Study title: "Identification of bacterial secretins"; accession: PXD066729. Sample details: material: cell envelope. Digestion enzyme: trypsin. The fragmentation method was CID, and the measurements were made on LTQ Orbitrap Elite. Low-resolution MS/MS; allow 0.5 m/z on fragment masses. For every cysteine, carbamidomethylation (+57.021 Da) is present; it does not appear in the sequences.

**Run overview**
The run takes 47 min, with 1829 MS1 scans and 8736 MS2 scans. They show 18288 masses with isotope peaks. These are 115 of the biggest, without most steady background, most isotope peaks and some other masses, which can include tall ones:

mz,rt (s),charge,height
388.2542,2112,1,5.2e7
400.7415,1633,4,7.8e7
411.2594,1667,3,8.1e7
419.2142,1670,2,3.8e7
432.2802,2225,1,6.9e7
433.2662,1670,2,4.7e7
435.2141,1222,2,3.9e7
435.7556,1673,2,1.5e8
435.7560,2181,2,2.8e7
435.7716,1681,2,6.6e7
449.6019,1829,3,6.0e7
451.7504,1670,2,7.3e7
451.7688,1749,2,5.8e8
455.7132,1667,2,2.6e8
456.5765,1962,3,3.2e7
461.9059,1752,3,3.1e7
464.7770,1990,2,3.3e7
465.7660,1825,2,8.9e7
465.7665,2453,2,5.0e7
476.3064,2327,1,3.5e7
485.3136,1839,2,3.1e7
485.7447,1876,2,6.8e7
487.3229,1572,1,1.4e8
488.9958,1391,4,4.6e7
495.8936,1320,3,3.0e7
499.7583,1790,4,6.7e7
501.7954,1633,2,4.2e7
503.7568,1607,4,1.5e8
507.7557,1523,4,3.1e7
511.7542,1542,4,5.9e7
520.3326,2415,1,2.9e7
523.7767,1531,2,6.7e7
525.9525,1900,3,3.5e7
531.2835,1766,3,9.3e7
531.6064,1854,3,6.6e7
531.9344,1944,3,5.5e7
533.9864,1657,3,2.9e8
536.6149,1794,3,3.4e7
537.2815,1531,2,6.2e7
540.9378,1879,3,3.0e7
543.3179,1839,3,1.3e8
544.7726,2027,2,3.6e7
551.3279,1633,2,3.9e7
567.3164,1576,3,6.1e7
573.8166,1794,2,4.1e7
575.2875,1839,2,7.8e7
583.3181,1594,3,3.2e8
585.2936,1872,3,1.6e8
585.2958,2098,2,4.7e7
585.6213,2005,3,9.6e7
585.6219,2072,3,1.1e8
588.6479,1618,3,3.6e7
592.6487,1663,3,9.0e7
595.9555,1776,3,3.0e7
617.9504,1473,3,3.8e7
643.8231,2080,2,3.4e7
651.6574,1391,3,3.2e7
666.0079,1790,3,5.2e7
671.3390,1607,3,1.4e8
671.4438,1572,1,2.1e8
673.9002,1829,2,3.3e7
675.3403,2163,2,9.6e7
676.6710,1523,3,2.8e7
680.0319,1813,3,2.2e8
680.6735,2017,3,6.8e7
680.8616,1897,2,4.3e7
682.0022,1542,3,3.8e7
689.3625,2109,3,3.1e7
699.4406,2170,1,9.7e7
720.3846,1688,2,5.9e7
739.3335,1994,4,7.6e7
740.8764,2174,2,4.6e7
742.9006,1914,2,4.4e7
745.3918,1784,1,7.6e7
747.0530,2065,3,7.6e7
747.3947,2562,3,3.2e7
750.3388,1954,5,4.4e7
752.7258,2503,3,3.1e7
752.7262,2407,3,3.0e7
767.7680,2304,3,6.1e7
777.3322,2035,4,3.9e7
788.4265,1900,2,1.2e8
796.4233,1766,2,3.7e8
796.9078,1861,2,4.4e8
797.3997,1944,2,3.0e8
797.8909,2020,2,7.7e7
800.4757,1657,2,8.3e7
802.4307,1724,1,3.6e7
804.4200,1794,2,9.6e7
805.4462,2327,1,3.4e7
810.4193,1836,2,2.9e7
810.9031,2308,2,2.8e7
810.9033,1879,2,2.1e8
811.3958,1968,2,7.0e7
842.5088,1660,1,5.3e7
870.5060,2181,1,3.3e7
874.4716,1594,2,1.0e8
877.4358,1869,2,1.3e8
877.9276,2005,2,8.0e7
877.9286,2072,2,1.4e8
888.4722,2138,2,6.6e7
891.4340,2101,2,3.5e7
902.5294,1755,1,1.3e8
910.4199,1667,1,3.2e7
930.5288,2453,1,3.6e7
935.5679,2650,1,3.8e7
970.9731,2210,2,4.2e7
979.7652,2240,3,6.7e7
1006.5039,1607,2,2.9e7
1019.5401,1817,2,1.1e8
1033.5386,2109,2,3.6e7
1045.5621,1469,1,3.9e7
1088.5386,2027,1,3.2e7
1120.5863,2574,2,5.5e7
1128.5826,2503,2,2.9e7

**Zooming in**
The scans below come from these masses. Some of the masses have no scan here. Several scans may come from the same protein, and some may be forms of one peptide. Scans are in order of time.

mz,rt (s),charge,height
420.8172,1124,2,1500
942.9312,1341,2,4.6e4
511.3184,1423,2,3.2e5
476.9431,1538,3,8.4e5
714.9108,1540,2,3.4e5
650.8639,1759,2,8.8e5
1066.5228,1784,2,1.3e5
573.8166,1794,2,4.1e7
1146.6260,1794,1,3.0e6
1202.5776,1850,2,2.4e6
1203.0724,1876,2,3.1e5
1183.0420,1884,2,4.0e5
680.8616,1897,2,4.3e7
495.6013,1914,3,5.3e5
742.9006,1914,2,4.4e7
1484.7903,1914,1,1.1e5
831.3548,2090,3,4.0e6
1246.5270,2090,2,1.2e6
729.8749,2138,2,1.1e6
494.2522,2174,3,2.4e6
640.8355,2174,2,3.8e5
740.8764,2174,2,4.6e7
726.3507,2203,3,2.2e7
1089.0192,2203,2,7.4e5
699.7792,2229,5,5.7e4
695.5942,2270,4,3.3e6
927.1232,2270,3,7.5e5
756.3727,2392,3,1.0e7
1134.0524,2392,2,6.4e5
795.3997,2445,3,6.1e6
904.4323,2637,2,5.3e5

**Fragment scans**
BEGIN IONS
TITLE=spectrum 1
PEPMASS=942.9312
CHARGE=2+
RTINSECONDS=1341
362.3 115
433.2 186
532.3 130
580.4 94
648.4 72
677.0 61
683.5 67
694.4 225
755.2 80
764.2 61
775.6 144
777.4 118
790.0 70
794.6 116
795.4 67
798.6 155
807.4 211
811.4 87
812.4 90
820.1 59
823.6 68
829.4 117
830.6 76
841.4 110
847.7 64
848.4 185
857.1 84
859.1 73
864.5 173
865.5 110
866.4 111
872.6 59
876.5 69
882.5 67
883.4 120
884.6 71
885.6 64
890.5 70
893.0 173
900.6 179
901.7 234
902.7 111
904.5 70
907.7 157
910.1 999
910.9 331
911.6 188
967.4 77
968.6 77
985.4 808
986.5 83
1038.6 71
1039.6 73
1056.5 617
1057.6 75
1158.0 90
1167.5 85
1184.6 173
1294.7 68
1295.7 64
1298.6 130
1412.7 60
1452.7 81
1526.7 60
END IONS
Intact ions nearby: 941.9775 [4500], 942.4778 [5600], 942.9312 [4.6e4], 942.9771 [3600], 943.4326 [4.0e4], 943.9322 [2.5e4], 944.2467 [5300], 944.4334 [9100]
Best match: ATVSNNNQAGSM[Oxidation]NFANTK
Confidence: high, 99%
Ions assigned:
362.3	y3
433.2	y4
580.4	y5
694.4	y6
841.4	y7
985.4	y9
1056.5	y10
1184.6	y11
1298.6	y12
1412.7	y13
1526.7	y14
764.2	y14(2+)
807.4	y15(2+)
857.1	y16(2+)
907.7	y17(2+)
829.4	b8
900.6	b9
1452.7	b14
967.4	y9-H2O
1038.6	y10-H2O
1039.6	y10-NH3
1167.5	y11-NH3
798.6	y15-H2O(2+)
683.5	b7-H2O
811.4	b8-H2O
812.4	b8-NH3
882.5	b9-H2O
883.4	b9-NH3
872.6	a9
830.6	b8+i
884.6	b9-NH3+i
986.5	y9+i
1057.6	y10+i

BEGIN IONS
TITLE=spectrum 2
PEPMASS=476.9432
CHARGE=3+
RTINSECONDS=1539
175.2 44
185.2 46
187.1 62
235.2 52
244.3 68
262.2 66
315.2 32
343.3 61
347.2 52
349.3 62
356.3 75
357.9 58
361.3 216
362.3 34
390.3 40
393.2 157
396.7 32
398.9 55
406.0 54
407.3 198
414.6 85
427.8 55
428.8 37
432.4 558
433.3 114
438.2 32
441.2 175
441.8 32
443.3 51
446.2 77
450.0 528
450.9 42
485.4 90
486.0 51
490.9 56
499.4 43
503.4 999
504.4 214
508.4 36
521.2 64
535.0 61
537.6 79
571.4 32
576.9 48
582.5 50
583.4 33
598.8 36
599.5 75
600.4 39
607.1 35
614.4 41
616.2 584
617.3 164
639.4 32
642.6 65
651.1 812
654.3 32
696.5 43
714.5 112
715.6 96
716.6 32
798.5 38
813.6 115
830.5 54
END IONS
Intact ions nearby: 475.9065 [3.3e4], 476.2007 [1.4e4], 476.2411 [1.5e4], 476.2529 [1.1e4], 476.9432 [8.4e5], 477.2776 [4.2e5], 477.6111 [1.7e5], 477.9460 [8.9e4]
Best match: KAGVDKDVLAAVSR
Confidence: high, 99%
Ions assigned:
175.2	y1
262.2	y2
361.3	y3
432.4	y4
503.4	y5
830.5	y8
651.1	y13(2+)
356.3	b4
714.5	b7
813.6	b8
499.4	b10(2+)
244.3	y2-H2O
343.3	y3-H2O
485.4	y5-H2O
362.3	y3+i
433.3	y4+i
504.4	y5+i

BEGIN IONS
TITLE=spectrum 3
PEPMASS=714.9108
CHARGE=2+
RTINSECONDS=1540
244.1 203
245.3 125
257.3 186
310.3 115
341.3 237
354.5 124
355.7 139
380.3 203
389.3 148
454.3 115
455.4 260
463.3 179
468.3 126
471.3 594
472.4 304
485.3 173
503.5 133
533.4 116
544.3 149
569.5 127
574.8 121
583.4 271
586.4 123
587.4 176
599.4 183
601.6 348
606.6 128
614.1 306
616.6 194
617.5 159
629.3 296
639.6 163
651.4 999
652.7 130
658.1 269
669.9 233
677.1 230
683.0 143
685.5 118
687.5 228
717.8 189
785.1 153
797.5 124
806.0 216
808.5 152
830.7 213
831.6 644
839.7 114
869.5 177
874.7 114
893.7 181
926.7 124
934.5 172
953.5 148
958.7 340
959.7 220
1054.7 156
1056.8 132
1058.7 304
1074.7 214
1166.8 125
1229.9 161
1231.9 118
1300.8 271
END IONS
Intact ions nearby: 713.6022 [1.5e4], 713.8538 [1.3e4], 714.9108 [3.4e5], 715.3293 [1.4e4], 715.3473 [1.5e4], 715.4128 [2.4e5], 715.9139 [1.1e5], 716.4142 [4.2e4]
Same neutral mass as scan 2, at another charge and at about the same time. Recurring here: that scan's y5, y8 and y13(2+).
Best match: KAGVDKDVLAAVSR
Confidence: fairly high, 95%
Ions assigned:
503.5	y5
616.6	y6
830.7	y8
958.7	y9
1229.9	y12
1300.8	y13
651.4	y13(2+)
257.3	b3
471.3	b5
599.4	b6
926.7	b9
454.3	b5-NH3
959.7	y9+i

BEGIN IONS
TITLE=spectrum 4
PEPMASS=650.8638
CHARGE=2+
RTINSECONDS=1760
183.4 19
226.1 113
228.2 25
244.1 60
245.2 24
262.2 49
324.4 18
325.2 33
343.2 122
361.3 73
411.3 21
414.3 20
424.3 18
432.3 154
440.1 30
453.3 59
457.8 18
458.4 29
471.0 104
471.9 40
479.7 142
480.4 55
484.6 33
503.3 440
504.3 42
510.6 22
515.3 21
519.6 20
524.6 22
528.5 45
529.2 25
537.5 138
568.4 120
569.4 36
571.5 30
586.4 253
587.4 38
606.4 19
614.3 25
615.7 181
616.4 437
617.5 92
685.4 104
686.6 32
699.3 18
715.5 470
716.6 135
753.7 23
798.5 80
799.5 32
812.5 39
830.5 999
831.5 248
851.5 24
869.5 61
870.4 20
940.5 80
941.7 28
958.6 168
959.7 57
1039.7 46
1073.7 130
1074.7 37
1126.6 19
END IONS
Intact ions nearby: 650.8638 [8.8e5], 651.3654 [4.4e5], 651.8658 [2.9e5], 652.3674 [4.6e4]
Compared with scan 3, the neutral mass is about 128.09 Da lighter. The peaks in common include that scan's y5, y6, y8 and y9. Shifted by that mass: that scan's b5 to 343.2 (b4 here), b9 to 798.5 (b8 here).
Best match: AGVDKDVLAAVSR
Confidence: high, 99%
Ions assigned:
262.2	y2
361.3	y3
432.3	y4
503.3	y5
616.4	y6
715.5	y7
830.5	y8
958.6	y9
479.7	y9(2+)
1073.7	y10
537.5	y10(2+)
615.7	y12(2+)
228.2	b3
343.2	b4
586.4	b6
685.4	b7
798.5	b8
869.5	b9
940.5	b10
1039.7	b11
1126.6	b12
244.1	y2-H2O
414.3	y4-H2O
812.5	y8-H2O
325.2	b4-H2O
453.3	b5-H2O
568.4	b6-H2O
851.5	b9-H2O
471.0	b10(2+) or y9-H2O(2+)
504.3	y5+i
587.4	b6+i
617.5	y6+i
686.6	b7+i
716.6	y7+i
799.5	b8+i
831.5	y8+i
870.4	b9+i
959.7	y9+i
1074.7	y10+i

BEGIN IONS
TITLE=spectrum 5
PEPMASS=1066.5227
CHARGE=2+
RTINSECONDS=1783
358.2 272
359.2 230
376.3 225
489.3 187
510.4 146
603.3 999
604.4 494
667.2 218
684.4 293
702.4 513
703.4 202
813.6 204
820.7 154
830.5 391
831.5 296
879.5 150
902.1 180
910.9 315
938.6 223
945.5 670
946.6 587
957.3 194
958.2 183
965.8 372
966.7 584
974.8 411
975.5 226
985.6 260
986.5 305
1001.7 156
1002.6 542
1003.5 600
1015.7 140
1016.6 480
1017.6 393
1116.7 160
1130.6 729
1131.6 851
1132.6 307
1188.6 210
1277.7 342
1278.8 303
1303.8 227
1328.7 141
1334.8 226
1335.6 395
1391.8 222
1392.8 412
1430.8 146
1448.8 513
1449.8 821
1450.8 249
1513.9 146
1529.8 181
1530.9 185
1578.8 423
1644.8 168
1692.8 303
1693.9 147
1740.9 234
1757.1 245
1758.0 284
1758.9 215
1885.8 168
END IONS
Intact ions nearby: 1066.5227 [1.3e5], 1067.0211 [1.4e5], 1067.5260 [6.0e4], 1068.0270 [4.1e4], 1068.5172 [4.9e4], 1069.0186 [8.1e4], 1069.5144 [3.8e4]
Best match: ALQQNEGGGFNADQVNIQTK
Confidence: high, 99%
Ions assigned:
376.3	y3
489.3	y4
603.3	y5
702.4	y6
830.5	y7
945.5	y8
1016.6	y9
1130.6	y10
1277.7	y11
1334.8	y12
1391.8	y13
1448.8	y14
910.9	y17(2+)
974.8	y18(2+)
1002.6	b10
1529.8	b15
358.2	y3-H2O
684.4	b6 or y6-H2O
604.4	y5+i
703.4	y6+i
1017.6	y9+i
1278.8	y11+i
1530.9	b15+i

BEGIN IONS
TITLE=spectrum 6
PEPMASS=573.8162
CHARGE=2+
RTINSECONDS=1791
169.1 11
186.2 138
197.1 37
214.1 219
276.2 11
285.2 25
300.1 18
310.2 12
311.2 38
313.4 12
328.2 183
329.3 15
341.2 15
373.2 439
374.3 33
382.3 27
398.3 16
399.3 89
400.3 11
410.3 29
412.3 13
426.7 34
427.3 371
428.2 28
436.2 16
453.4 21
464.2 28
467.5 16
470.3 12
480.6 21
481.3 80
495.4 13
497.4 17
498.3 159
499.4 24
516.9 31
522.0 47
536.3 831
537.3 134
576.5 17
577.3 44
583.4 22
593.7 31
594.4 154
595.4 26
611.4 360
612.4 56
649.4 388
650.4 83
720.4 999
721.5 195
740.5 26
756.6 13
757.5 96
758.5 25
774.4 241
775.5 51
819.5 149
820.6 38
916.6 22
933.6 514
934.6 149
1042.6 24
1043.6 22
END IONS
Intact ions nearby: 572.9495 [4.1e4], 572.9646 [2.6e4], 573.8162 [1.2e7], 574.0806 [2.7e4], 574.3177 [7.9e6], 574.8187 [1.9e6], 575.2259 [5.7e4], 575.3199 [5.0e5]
Best match: NVNVALYPTR
Confidence: high, 99%
Ions assigned:
276.2	y2
373.2	y3
536.3	y4
649.4	y5
720.4	y6
819.5	y7
933.6	y8
516.9	y9(2+)
214.1	b2
328.2	b3
427.3	b4
498.3	b5
611.4	b6
774.4	b7
197.1	b2-NH3
310.2	b3-H2O
311.2	b3-NH3
481.3	b5-NH3
594.4	b6-NH3
757.5	b7-NH3
186.2	a2
399.3	a4
583.4	a6
374.3	y3+i
428.2	b4+i
499.4	b5+i
537.3	y4+i
595.4	b6-NH3+i
612.4	b6+i
650.4	y5+i
721.5	y6+i
758.5	b7-NH3+i
775.5	b7+i
820.6	y7+i
934.6	y8+i

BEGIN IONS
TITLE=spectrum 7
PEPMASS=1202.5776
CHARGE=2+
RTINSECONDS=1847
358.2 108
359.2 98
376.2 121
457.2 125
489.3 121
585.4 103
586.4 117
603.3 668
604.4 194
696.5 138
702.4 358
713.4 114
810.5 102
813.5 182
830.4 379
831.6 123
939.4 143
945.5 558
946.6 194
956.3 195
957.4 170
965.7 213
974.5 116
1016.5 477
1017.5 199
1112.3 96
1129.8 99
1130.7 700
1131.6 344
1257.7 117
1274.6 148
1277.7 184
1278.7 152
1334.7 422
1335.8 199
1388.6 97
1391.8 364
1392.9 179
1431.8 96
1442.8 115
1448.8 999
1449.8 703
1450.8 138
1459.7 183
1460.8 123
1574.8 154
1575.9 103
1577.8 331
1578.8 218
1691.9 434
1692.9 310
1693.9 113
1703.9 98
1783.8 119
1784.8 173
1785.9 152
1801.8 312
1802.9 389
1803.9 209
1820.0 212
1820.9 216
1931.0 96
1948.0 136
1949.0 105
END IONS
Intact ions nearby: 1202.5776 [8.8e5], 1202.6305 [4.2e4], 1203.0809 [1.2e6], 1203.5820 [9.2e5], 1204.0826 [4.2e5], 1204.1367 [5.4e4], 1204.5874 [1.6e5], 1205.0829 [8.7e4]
Against scan 5, the neutral mass is about 272.11 Da heavier. The peaks in common include that scan's y8, y9, y10, y11, y12, y13, y14 and y18(2+). Shifted by that mass: scan 5's b10 to 1274.6 (b13 here), b15 to 1801.8 (b18 here).
Best match: SANALQQNEGGGFNADQVNIQTK
Confidence: high, 99%
Ions assigned:
376.2	y3
489.3	y4
603.3	y5
702.4	y6
830.4	y7
945.5	y8
1016.5	y9
1130.7	y10
1277.7	y11
1334.7	y12
1391.8	y13
1448.8	y14
1577.8	y15
1691.9	y16
1820.0	y17
1948.0	y18
974.5	y18(2+)
457.2	b5
713.4	b7
956.3	b9
1274.6	b13
1388.6	b14
1459.7	b15
1574.8	b16
1801.8	b18
358.2	y3-H2O
586.4	y5-NH3
813.5	y7-NH3
1431.8	y14-NH3
1802.9	y17-NH3
1931.0	y18-NH3
810.5	b8-NH3
939.4	b9-NH3
1783.8	b18-H2O
1784.8	b18-NH3
585.4	b6 or y5-H2O
696.5	y13(2+) or b7-NH3
604.4	y5+i
831.6	y7+i
946.6	y8+i
1017.5	y9+i
1131.6	y10+i
1278.7	y11+i
1335.8	y12+i
1392.9	y13+i
1449.8	y14+i
1460.8	b15+i
1575.9	b16+i
1578.8	y15+i
1692.9	y16+i
1785.9	b18-NH3+i
1803.9	y17-NH3+i
1820.9	y17+i
1949.0	y18+i

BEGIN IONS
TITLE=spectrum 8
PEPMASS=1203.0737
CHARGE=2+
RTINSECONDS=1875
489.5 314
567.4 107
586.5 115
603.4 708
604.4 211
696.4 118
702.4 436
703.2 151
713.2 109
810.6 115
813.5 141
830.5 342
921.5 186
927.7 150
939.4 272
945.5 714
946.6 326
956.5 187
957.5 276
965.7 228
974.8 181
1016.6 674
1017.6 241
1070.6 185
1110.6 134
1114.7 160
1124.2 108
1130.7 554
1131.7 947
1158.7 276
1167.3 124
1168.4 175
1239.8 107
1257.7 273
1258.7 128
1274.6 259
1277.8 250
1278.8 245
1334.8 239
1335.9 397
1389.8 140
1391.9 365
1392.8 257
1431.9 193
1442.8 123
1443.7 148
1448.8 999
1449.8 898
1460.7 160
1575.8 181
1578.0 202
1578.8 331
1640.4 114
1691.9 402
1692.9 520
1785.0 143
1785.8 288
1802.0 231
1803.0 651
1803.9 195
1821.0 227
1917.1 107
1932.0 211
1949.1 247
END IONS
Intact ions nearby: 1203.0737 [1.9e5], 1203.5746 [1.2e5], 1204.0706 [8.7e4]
Compared with scan 7, the neutral mass is about 0.99 Da heavier. Shared peaks include scan 7's b9, b13, y4, y5, y6, y7, y8 and y9.
Best match: SANALQQNEGGGFN[Deamidated]ADQVNIQTK
Confidence: medium, 80%
Could also be: SANALQQN[Deamidated]EGGGFNADQVNIQTK (very low, 10%)
The doubt is over which residue is modified.
Ions assigned (best match):
489.5	y4
603.4	y5
702.4	y6
830.5	y7
945.5	y8
1016.6	y9
1131.7	y10
1278.8	y11
1335.9	y12
1392.8	y13
1449.8	y14
1578.8	y15
1692.9	y16
1821.0	y17
1949.1	y18
1124.2	y21(2+)
956.5	b9
1070.6	b11
1274.6	b13
1460.7	b15
1575.8	b16
1803.0	b18
586.5	y5-NH3
813.5	y7-NH3
1431.9	y14-H2O
1932.0	y18-NH3
567.4	b6-H2O
696.4	b7-NH3
810.6	b8-NH3
939.4	b9-NH3
1110.6	b12-NH3
1257.7	b13-NH3
1442.8	b15-H2O
1443.7	b15-NH3
1785.0	b18-H2O
1785.8	b18-NH3
604.4	y5+i
946.6	y8+i
1017.6	y9+i
1258.7	b13-NH3+i

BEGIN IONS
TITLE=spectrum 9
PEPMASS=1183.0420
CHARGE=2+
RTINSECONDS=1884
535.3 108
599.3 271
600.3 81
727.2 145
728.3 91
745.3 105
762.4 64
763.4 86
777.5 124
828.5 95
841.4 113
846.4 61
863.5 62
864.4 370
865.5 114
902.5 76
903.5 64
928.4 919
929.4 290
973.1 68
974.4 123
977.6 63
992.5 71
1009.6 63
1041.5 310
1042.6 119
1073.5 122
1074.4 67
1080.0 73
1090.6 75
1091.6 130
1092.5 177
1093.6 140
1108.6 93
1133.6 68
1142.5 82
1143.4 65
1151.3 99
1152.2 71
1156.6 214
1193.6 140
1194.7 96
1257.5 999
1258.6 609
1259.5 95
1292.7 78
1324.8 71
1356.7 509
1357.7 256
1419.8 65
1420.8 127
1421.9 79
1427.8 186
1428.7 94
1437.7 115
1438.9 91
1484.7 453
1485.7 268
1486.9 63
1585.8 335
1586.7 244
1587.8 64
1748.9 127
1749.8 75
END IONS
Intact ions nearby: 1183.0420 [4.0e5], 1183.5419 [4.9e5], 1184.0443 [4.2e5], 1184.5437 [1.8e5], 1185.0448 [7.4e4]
Best match: TSTVNNYTGAVTDISNQGYGM[Oxidation]R
Confidence: high, 99%
Ions assigned:
841.4	y7
928.4	y8
1041.5	y9
1156.6	y10
1257.5	y11
1356.7	y12
1427.8	y13
1484.7	y14
1585.8	y15
1748.9	y16
1009.6	b10
1108.6	b11
1324.8	b13
1437.7	b14
1080.0	y20-H2O(2+)
762.4	b7-H2O
763.4	b7-NH3
863.5	b8-H2O
864.4	b8-NH3
992.5	b10-NH3
1090.6	b11-H2O
1091.6	b11-NH3
1419.8	b14-H2O
1420.8	b14-NH3
599.3	y5 or b6-H2O
865.5	b8-NH3+i
929.4	y8+i
1042.6	y9+i
1258.6	y11+i
1357.7	y12+i
1421.9	b14-NH3+i
1428.7	y13+i
1438.9	b14+i
1485.7	y14+i
1586.7	y15+i

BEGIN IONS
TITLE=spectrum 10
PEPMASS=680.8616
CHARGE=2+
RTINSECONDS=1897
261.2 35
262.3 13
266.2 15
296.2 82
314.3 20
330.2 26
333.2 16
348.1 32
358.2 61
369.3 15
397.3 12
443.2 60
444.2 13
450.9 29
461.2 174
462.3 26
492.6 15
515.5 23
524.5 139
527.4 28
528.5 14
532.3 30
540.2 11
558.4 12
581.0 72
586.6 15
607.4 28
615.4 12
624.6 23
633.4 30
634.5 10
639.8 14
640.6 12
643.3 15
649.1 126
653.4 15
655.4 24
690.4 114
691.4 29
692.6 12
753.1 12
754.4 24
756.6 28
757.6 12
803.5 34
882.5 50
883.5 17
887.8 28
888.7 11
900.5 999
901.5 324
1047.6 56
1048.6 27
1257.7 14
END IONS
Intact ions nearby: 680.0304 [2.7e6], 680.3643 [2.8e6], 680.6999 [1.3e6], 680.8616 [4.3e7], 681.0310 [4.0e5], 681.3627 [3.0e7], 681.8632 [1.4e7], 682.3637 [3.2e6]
Best match: LSLM[Oxidation]PLGTAQADK
Confidence: high, 99%
Ions assigned:
333.2	y3
532.3	y5
633.4	y6
690.4	y7
803.5	y8
900.5	y9
450.9	y9(2+)
1047.6	y10
524.5	y10(2+)
581.0	y11(2+)
624.6	y12(2+)
314.3	b3
296.2	b3-H2O
653.4	b6-H2O
461.2	y4 or b4
634.5	y6+i
691.4	y7+i
901.5	y9+i
1048.6	y10+i

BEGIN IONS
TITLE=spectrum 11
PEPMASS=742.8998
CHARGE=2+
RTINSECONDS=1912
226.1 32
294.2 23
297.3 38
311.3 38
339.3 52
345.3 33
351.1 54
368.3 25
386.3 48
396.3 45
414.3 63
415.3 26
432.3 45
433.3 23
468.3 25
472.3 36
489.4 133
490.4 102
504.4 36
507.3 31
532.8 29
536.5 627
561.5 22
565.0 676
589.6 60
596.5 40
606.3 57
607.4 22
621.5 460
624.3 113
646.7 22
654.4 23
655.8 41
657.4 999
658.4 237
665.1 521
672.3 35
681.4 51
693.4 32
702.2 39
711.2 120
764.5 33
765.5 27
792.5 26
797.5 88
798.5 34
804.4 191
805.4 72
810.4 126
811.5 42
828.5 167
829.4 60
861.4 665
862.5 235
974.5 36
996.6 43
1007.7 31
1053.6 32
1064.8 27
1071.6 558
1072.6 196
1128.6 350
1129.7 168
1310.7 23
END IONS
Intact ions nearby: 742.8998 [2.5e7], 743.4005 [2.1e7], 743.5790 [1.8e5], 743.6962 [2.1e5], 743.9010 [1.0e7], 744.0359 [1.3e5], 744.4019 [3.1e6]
Best match: GVSLGPIGM[Oxidation]PAGSAVR
Confidence: high, 99%
Ions assigned:
345.3	y3
432.3	y4
489.4	y5
657.4	y7
804.4	y8
861.4	y9
974.5	y10
1071.6	y11
536.5	y11(2+)
1128.6	y12
565.0	y12(2+)
621.5	y13(2+)
665.1	y14(2+)
624.3	b7
681.4	b8
828.5	b9
996.6	b11
472.3	y5-NH3
226.1	b3-H2O
339.3	b4-H2O
396.3	b5-H2O
606.3	b7-H2O
810.4	b9-H2O
386.3	a5
596.5	a7
658.4	y7+i
805.4	y8+i
811.5	b9-H2O+i
829.4	b9+i
862.5	y9+i
1072.6	y11+i
1129.7	y12+i

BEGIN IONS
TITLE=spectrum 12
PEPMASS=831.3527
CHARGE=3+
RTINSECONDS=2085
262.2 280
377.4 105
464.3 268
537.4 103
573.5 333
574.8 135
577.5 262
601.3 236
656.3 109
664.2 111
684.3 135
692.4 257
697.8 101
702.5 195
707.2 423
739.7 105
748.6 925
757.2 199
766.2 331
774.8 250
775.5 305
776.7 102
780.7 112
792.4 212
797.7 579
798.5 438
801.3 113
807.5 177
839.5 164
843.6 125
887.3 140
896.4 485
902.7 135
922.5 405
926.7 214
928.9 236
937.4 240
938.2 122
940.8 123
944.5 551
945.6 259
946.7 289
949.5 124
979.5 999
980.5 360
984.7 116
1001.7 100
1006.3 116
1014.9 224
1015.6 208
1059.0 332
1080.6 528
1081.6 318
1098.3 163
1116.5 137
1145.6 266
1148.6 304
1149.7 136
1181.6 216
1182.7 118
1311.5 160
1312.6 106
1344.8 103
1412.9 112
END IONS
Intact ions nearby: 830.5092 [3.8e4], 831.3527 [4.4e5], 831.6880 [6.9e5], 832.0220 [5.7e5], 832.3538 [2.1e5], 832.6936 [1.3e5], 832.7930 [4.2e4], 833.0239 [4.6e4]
Best match: GPADM[Oxidation]LTLEGM[Oxidation]YTTGDDDLSDSR
Confidence: high, 99%
Ions assigned:
262.2	y2
377.4	y3
464.3	y4
577.5	y5
692.4	y6
807.5	y7
922.5	y8
979.5	y9
1080.6	y10
1181.6	y11
1344.8	y12
774.8	y14(2+)
839.5	y15(2+)
896.4	y16(2+)
946.7	y17(2+)
601.3	b6
702.5	b7
944.5	b9
1001.7	b10
1148.6	b11
574.8	b11(2+)
656.3	b12(2+)
707.2	b13(2+)
843.6	b16(2+)
1014.9	b19(2+)
684.3	b7-H2O
748.6	b14-H2O(2+)
949.5	b18-H2O(2+)
945.6	b9+i
980.5	y9+i
1081.6	y10+i
1149.7	b11+i
1182.7	y11+i

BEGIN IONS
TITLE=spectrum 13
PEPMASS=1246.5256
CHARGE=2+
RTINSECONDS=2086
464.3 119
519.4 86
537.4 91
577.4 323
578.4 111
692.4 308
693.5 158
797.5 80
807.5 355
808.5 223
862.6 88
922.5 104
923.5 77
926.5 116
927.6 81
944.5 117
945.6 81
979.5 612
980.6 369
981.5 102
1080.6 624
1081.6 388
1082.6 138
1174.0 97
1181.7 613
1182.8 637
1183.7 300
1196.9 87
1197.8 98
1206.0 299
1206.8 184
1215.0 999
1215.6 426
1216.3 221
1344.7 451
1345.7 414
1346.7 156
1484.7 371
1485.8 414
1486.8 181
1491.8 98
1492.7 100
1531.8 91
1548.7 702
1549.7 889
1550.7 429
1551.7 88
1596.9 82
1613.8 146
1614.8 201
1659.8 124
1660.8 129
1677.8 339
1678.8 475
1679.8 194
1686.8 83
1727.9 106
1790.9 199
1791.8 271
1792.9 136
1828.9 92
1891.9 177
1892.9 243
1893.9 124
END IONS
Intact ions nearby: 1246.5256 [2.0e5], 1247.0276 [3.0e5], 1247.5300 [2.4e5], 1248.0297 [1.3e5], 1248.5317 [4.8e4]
The same neutral mass as scan 12, at another charge and at about the same time. Shared peaks include that scan's y5, y6, y7, y8, y9, y10, y11 and y12.
Best match: GPADM[Oxidation]LTLEGM[Oxidation]YTTGDDDLSDSR
Confidence: high, 98%
Ions assigned:
464.3	y4
577.4	y5
692.4	y6
807.5	y7
922.5	y8
979.5	y9
1080.6	y10
1181.7	y11
1344.7	y12
1491.8	y13
1548.7	y14
1677.8	y15
1790.9	y16
1891.9	y17
944.5	b9
1531.8	y14-NH3
1659.8	y15-H2O
797.5	b8-H2O
926.5	b9-H2O
578.4	y5+i
693.5	y6+i
808.5	y7+i
923.5	y8+i
927.6	b9-H2O+i
945.6	b9+i
980.6	y9+i
1081.6	y10+i
1345.7	y12+i
1492.7	y13+i
1660.8	y15-H2O+i
1791.8	y16+i
1892.9	y17+i

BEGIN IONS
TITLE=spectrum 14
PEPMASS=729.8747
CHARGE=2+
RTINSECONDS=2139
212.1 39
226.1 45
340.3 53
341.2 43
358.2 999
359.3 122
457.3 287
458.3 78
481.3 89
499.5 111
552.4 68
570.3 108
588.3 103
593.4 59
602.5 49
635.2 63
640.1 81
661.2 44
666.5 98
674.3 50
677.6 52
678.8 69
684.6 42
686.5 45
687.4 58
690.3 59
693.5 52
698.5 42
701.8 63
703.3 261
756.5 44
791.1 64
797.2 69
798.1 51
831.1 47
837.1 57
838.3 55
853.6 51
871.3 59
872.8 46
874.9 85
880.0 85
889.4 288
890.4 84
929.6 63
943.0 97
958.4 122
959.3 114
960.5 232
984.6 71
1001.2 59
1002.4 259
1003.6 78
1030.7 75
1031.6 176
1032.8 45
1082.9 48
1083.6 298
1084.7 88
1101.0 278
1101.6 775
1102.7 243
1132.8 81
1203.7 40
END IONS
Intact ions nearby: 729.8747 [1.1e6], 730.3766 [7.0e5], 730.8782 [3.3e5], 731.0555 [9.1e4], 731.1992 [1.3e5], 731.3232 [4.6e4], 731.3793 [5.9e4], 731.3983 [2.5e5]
Best match: AAIATAAWDMVPNK
Confidence: high, 99%
Ions assigned:
358.2	y3
457.3	y4
588.3	y5
703.3	y6
889.4	y7
960.5	y8
1031.6	y9
1203.7	y11
602.5	y11(2+)
756.5	b8
1002.4	b10
1101.6	b11
340.3	y3-H2O
481.3	b6-H2O
552.4	b7-H2O
1083.6	b11-H2O
570.3	b7 or y5-H2O
359.3	y3+i
458.3	y4+i
890.4	y7+i
1032.8	y9+i
1084.7	b11-H2O+i
1102.7	b11+i

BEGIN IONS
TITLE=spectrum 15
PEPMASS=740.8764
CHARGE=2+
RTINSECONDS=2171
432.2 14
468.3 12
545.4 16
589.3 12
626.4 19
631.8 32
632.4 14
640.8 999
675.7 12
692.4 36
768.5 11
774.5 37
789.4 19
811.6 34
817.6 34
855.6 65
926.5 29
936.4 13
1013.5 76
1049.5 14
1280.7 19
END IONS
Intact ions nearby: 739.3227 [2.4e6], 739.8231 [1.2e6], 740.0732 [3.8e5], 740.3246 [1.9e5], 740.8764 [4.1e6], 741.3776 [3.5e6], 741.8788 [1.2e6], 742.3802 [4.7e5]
Best match: AEPGLSAYFIEQR
Confidence: high, 99%
Ions assigned:
432.2	y3
692.4	y5
855.6	y6
926.5	y7
1013.5	y8
640.8	y11(2+)
468.3	b5
626.4	b7
789.4	b8
1049.5	b10
631.8	y11-H2O(2+)

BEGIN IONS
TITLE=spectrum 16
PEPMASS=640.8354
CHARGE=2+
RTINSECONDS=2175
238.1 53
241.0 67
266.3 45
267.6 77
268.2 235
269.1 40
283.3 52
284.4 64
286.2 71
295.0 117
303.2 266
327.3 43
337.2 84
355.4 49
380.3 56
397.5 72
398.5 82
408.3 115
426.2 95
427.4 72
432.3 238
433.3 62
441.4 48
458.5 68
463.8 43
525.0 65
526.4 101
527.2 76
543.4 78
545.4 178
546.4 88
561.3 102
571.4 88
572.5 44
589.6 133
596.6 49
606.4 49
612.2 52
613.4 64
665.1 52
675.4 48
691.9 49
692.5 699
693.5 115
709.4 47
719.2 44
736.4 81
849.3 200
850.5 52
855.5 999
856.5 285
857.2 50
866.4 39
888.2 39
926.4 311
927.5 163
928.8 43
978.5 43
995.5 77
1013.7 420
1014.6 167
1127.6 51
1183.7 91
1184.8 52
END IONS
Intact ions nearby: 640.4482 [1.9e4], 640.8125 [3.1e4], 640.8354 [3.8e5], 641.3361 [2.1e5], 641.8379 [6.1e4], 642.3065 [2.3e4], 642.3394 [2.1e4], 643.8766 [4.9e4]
Compared with scan 15, the neutral mass is about 200.08 Da lighter. The two peak together, so the shorter may have broken off the longer in the ion source. Recurring here: scan 15's y3, y5, y6, y7 and y8. Moved by the same mass: that scan's b5 to 268.2 (b3 here), b7 to 426.2 (b5 here), b8 to 589.6 (b6 here), b10 to 849.3 (b8 here).
Best match: PGLSAYFIEQR
Confidence: high, 99%
Ions assigned:
303.2	y2
432.3	y3
545.4	y4
692.5	y5
855.5	y6
926.4	y7
463.8	y7(2+)
1013.7	y8
1183.7	y10
268.2	b3
355.4	b4
426.2	b5
589.6	b6
736.4	b7
849.3	b8
978.5	b9
286.2	y2-NH3
675.4	y5-NH3
995.5	y8-H2O
337.2	b4-H2O
408.3	b5-H2O
571.4	b6-H2O
327.3	a4
561.3	a6
433.3	y3+i
572.5	b6-H2O+i
693.5	y5+i
850.5	b8+i
856.5	y6+i
927.5	y7+i
1014.6	y8+i
1184.8	y10+i

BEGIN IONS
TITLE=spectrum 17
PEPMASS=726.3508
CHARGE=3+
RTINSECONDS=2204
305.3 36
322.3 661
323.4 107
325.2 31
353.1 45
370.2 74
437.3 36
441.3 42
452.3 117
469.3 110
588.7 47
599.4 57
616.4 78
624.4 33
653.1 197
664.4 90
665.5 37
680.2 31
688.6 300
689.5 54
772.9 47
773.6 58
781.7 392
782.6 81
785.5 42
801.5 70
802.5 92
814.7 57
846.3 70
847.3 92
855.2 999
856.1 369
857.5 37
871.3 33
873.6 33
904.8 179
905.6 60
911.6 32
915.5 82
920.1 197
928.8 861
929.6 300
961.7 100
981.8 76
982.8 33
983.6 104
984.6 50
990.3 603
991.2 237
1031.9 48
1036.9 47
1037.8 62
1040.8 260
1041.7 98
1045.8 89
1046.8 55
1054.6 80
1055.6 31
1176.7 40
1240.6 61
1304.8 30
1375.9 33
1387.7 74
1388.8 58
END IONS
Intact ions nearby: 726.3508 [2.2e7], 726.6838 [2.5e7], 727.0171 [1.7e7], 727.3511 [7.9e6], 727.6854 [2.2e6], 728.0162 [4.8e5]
Best match: PTGNVFWAGANFNHNIDFR
Confidence: high, 99%
Ions assigned:
322.3	y2
437.3	y3
664.4	y5
801.5	y6
915.5	y7
1176.7	y9
624.4	y10(2+)
1304.8	y11
653.1	y11(2+)
688.6	y12(2+)
781.7	y13(2+)
855.2	y14(2+)
904.8	y15(2+)
961.7	y16(2+)
990.3	y17(2+)
1040.8	y18(2+)
370.2	b4
469.3	b5
616.4	b6
802.5	b7
873.6	b8
928.8	b17(2+)
305.3	y2-NH3
452.3	b5-NH3
599.4	b6-NH3
785.5	b7-NH3
983.6	b10-H2O
441.3	a5
665.5	y5+i

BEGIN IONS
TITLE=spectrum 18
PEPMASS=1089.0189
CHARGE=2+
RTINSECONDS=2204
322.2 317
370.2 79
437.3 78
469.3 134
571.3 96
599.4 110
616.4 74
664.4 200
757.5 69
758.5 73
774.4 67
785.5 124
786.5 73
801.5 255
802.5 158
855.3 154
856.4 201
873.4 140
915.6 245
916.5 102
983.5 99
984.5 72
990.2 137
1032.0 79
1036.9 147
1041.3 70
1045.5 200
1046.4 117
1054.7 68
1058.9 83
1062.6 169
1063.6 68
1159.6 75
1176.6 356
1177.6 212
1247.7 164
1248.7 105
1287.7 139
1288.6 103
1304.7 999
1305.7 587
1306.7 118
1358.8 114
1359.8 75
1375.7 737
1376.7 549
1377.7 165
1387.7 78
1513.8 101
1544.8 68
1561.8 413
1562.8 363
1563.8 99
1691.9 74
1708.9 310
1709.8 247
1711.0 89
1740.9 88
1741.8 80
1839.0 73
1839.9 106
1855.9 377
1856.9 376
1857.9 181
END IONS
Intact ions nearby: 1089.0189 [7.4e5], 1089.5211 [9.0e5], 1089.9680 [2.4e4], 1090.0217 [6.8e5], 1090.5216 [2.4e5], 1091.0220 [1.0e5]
Same neutral mass as scan 17, at another charge and at about the same time. Shared peaks include that scan's y3, y5, y6, y7, y9, y11, y14(2+) and y17(2+).
Best match: PTGNVFWAGANFNHNIDFR
Confidence: high, 99%
Ions assigned:
322.2	y2
437.3	y3
664.4	y5
801.5	y6
915.6	y7
1062.6	y8
1176.6	y9
1247.7	y10
1304.7	y11
1375.7	y12
1561.8	y13
1708.9	y14
855.3	y14(2+)
990.2	y17(2+)
370.2	b4
469.3	b5
616.4	b6
873.4	b8
1513.8	b14
757.5	b14(2+)
1740.9	b16
1855.9	b17
1045.5	y8-NH3
1159.6	y9-NH3
1287.7	y11-NH3
1544.8	y13-NH3
1691.9	y14-NH3
599.4	b6-NH3
785.5	b7-NH3
856.4	b8-NH3
983.5	b10-H2O
1839.0	b17-NH3
774.4	a7
1358.8	b13-H2O or y12-NH3
786.5	b7-NH3+i
916.5	y7+i
1046.4	y8-NH3+i
1063.6	y8+i
1177.6	y9+i
1248.7	y10+i
1288.6	y11-NH3+i
1305.7	y11+i
1562.8	y13+i
1709.8	y14+i
1741.8	b16+i
1856.9	b17+i

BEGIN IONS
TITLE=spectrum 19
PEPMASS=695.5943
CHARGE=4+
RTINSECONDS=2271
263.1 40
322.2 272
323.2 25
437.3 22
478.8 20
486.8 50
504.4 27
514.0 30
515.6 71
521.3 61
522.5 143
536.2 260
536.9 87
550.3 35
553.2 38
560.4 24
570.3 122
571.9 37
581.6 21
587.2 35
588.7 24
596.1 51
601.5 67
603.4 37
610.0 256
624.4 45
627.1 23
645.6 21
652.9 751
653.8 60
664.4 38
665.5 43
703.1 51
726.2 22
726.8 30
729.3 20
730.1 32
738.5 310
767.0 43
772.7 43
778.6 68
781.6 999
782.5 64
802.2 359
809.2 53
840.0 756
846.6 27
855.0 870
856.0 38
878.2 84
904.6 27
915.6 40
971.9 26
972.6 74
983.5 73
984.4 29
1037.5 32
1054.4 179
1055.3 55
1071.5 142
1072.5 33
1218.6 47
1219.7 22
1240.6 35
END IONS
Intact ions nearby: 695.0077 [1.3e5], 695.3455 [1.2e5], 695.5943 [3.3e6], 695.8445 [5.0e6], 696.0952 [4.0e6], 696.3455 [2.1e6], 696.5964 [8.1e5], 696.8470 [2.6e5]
Compared with scan 17, the neutral mass is about 602.32 Da heavier. The peaks in common include scan 17's y2, y3, y5, y7, y11(2+), y13(2+), y14(2+) and y15(2+). Moved by the same mass: that scan's b4 to 972.6 (b9 here), b5 to 1071.5 (b10 here), b6 to 1218.6 (b11 here).
Best match: FDIARPTGNVFWAGANFNHNIDFR
Confidence: high, 99%
Ions assigned:
322.2	y2
437.3	y3
550.3	y4
664.4	y5
915.6	y7
652.9	y11(2+)
781.6	y13(2+)
855.0	y14(2+)
570.3	y14(3+)
904.6	y15(2+)
840.0	y22(3+)
878.2	y23(3+)
263.1	b2
603.4	b5
972.6	b9
1071.5	b10
536.2	b10(2+)
1218.6	b11
610.0	b11(2+)
738.5	b13(2+)
767.0	b14(2+)
1054.4	b10-NH3
802.2	y21(3+) or b15(2+)
1055.3	b10-NH3+i
1072.5	b10+i
1219.7	b11+i

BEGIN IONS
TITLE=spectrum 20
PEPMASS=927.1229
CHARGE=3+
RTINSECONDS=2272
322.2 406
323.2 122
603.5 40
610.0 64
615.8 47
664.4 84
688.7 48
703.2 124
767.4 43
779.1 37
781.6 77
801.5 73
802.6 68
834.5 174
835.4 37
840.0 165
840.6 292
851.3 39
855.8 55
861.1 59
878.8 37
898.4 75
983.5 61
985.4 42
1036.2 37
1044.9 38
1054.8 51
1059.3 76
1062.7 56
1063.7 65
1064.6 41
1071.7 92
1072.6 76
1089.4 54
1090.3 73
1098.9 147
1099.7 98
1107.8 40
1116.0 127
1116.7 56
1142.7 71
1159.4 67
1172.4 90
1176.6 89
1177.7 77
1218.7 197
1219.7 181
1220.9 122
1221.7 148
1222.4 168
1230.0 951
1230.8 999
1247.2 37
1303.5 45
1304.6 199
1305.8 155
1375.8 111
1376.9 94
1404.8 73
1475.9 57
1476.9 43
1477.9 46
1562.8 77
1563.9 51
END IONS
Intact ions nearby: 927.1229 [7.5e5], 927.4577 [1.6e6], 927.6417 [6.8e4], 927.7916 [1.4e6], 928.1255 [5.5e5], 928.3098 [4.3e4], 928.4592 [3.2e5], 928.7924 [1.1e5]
Same neutral mass as scan 19, in a different charge state and at about the same time. Recurring here: that scan's b5, b10, b11, b11(2+), y2, y5, y13(2+) and y22(3+).
Best match: FDIARPTGNVFWAGANFNHNIDFR
Confidence: high, 99%
Ions assigned:
322.2	y2
664.4	y5
1062.7	y8
1176.6	y9
1304.6	y11
1375.8	y12
781.6	y13(2+)
1089.4	y19(2+)
840.0	y22(3+)
603.5	b5
1071.7	b10
1218.7	b11
610.0	b11(2+)
1404.8	b12
703.2	b12(2+)
1475.9	b13
1116.0	b20(2+)
1172.4	b21(2+)
1230.0	b22(2+)
1303.5	b23(2+)
898.4	y7-NH3
840.6	b8-H2O
1072.6	b10+i
1177.7	y9+i
1219.7	b11+i
1376.9	y12+i
1476.9	b13+i

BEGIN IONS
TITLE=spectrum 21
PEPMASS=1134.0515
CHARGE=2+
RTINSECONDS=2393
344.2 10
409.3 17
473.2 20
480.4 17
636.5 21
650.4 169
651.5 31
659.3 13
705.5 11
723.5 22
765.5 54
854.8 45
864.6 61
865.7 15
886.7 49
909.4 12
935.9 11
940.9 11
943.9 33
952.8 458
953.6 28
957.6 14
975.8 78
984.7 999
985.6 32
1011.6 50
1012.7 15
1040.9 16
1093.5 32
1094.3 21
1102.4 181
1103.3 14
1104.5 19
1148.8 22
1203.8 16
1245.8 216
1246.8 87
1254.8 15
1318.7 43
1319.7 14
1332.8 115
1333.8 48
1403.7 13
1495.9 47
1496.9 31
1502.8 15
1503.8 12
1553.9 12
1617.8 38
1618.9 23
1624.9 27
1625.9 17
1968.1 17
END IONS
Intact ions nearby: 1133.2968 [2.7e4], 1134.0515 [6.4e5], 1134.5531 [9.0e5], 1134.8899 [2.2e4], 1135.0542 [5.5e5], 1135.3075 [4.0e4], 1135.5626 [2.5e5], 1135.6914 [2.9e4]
Best match: WIPVM[Oxidation]EYSPHFVDGLASFR
Confidence: high, 99%
Ions assigned:
409.3	y3
480.4	y4
650.4	y6
765.5	y7
864.6	y8
1011.6	y9
1148.8	y10
1245.8	y11
1332.8	y12
1495.9	y13
1624.9	y14
886.7	y15(2+)
984.7	y17(2+)
1403.7	b11
1502.8	b12
1617.8	b13
975.8	y17-H2O(2+)
651.5	y6+i
865.7	y8+i
1012.7	y9+i
1246.8	y11+i
1333.8	y12+i
1496.9	y13+i
1503.8	b12+i
1618.9	b13+i
1625.9	y14+i

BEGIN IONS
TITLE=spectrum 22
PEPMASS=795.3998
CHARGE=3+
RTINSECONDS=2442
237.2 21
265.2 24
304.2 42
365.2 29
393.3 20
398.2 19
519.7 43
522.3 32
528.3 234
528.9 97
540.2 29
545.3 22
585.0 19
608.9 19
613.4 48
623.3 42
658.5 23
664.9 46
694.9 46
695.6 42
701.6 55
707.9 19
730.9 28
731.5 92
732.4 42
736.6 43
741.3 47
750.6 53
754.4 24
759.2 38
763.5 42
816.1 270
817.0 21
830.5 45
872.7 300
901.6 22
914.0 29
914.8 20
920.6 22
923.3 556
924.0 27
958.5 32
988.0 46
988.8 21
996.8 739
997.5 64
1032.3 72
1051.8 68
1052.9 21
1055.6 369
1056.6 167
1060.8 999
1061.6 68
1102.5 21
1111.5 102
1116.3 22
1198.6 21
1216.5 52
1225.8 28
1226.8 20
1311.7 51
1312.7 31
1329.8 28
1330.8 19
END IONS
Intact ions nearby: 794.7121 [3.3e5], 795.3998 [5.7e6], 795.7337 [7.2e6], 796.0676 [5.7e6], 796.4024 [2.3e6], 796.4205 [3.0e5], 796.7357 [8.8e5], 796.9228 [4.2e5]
Best match: YTGAFTLNQYGLPGAVWFNHK
Confidence: high, 99%
Ions assigned:
398.2	y3
545.3	y4
731.5	y5
830.5	y6
901.6	y7
958.5	y8
1055.6	y9
1225.8	y11
694.9	y12(2+)
759.2	y13(2+)
816.1	y14(2+)
872.7	y15(2+)
923.3	y16(2+)
996.8	y17(2+)
1032.3	y18(2+)
1060.8	y19(2+)
1111.5	y20(2+)
265.2	b2
393.3	b4
540.2	b5
754.4	b7
1216.5	b11
1329.8	b12
920.6	b17(2+)
304.2	b3-H2O
522.3	b5-H2O
623.3	b6-H2O
1198.6	b11-H2O
1311.7	b12-H2O
237.2	a2
528.3	y4-NH3 or y9(2+)
732.4	y5+i
1056.6	y9+i
1226.8	y11+i
1330.8	b12+i

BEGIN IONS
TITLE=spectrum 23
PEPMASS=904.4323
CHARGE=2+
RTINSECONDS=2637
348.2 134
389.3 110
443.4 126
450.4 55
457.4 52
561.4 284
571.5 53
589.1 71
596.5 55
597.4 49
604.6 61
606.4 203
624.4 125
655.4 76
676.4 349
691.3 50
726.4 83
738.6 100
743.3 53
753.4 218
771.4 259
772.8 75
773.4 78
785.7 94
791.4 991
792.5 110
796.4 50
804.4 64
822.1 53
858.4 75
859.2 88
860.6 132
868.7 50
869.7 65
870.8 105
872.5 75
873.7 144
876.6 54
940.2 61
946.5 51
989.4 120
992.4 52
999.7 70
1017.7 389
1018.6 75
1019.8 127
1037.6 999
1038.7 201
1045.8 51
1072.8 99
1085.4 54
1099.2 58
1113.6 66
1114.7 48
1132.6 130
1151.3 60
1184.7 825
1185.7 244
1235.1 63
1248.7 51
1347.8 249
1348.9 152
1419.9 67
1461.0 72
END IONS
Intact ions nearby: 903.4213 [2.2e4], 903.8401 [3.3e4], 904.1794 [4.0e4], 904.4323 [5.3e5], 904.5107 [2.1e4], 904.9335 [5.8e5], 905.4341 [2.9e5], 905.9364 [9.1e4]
Best match: EAFLYFFVDDGDITR
Confidence: high, 99%
Ions assigned:
389.3	y3
561.4	y5
676.4	y6
791.4	y7
1037.6	y9
1184.7	y10
1347.8	y11
804.4	y13(2+)
348.2	b3
624.4	b5
771.4	b6
1017.7	b8
1132.6	b9
773.4	y7-H2O
872.5	y8-H2O
443.4	b4-H2O
606.4	b5-H2O
753.4	b6-H2O
999.7	b8-H2O
596.5	a5
792.5	y7+i
1018.6	b8+i
1038.7	y9+i
1185.7	y10+i
1348.9	y11+i

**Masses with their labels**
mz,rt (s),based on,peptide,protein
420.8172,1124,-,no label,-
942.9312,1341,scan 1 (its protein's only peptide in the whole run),ATVSNNNQAGSM[Oxidation]NFANTK,katB (rests on one peptide)
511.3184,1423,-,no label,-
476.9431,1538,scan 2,KAGVDKDVLAAVSR,Uncharacterized protein (Q1D0K0)
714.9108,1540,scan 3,KAGVDKDVLAAVSR,Uncharacterized protein (Q1D0K0)
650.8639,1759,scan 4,AGVDKDVLAAVSR,Uncharacterized protein (Q1D0K0)
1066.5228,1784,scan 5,ALQQNEGGGFNADQVNIQTK,Alginate export domain-containing protein (Q1DFS2)
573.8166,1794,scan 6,NVNVALYPTR,Alginate export domain-containing protein (Q1DFS2)
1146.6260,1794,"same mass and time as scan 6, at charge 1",NVNVALYPTR,Alginate export domain-containing protein (Q1DFS2)
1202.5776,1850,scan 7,SANALQQNEGGGFNADQVNIQTK,Alginate export domain-containing protein (Q1DFS2)
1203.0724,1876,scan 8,SANALQQNEGGGFN[Deamidated]ADQVNIQTK (site uncertain),Alginate export domain-containing protein (Q1DFS2)
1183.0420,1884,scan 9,TSTVNNYTGAVTDISNQGYGM[Oxidation]R,Alginate export domain-containing protein (Q1DFS2)
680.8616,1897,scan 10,LSLM[Oxidation]PLGTAQADK,Alginate export domain-containing protein (Q1DFS2)
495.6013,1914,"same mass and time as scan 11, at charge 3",GVSLGPIGM[Oxidation]PAGSAVR,Alginate export domain-containing protein (Q1DFS2)
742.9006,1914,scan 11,GVSLGPIGM[Oxidation]PAGSAVR,Alginate export domain-containing protein (Q1DFS2)
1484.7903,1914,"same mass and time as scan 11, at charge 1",GVSLGPIGM[Oxidation]PAGSAVR,Alginate export domain-containing protein (Q1DFS2)
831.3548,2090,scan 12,GPADM[Oxidation]LTLEGM[Oxidation]YTTGDDDLSDSR,Alginate export domain-containing protein (Q1DFS2)
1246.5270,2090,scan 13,GPADM[Oxidation]LTLEGM[Oxidation]YTTGDDDLSDSR,Alginate export domain-containing protein (Q1DFS2)
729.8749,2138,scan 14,AAIATAAWDMVPNK,Alginate export domain-containing protein (Q1DFS2)
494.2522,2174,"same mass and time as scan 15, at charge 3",AEPGLSAYFIEQR,Alginate export domain-containing protein (Q1DFS2)
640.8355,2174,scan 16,PGLSAYFIEQR,Alginate export domain-containing protein (Q1DFS2)
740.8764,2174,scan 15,AEPGLSAYFIEQR,Alginate export domain-containing protein (Q1DFS2)
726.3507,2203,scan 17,PTGNVFWAGANFNHNIDFR,Alginate export domain-containing protein (Q1DFS2)
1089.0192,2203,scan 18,PTGNVFWAGANFNHNIDFR,Alginate export domain-containing protein (Q1DFS2)
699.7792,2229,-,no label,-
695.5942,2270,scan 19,FDIARPTGNVFWAGANFNHNIDFR,Alginate export domain-containing protein (Q1DFS2)
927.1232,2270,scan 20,FDIARPTGNVFWAGANFNHNIDFR,Alginate export domain-containing protein (Q1DFS2)
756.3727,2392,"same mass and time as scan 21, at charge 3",WIPVM[Oxidation]EYSPHFVDGLASFR,Alginate export domain-containing protein (Q1DFS2)
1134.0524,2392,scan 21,WIPVM[Oxidation]EYSPHFVDGLASFR,Alginate export domain-containing protein (Q1DFS2)
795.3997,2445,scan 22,YTGAFTLNQYGLPGAVWFNHK,Alginate export domain-containing protein (Q1DFS2)
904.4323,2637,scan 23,EAFLYFFVDDGDITR,Uncharacterized protein (Q1D0K0)

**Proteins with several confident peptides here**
- Scans 2, 3, 4 and 23: 3 peptides of Uncharacterized protein (MXAN_5685, Q1D0K0, Myxococcus xanthus). These scans cover residues 104-117 and 143-157 of its 275 residues.
- Scans 5, 6, 7, 8, 9, 10, 11, 12, 13, 14, 15, 16, 17, 18, 19, 20, 21 and 22: 14 peptides of Alginate export domain-containing protein (MXAN_0219, Q1DFS2, Myxococcus xanthus). These scans cover residues 140-187, 199-231, 289-301, 369-392, 440-483 and 491-526 of its 608 residues.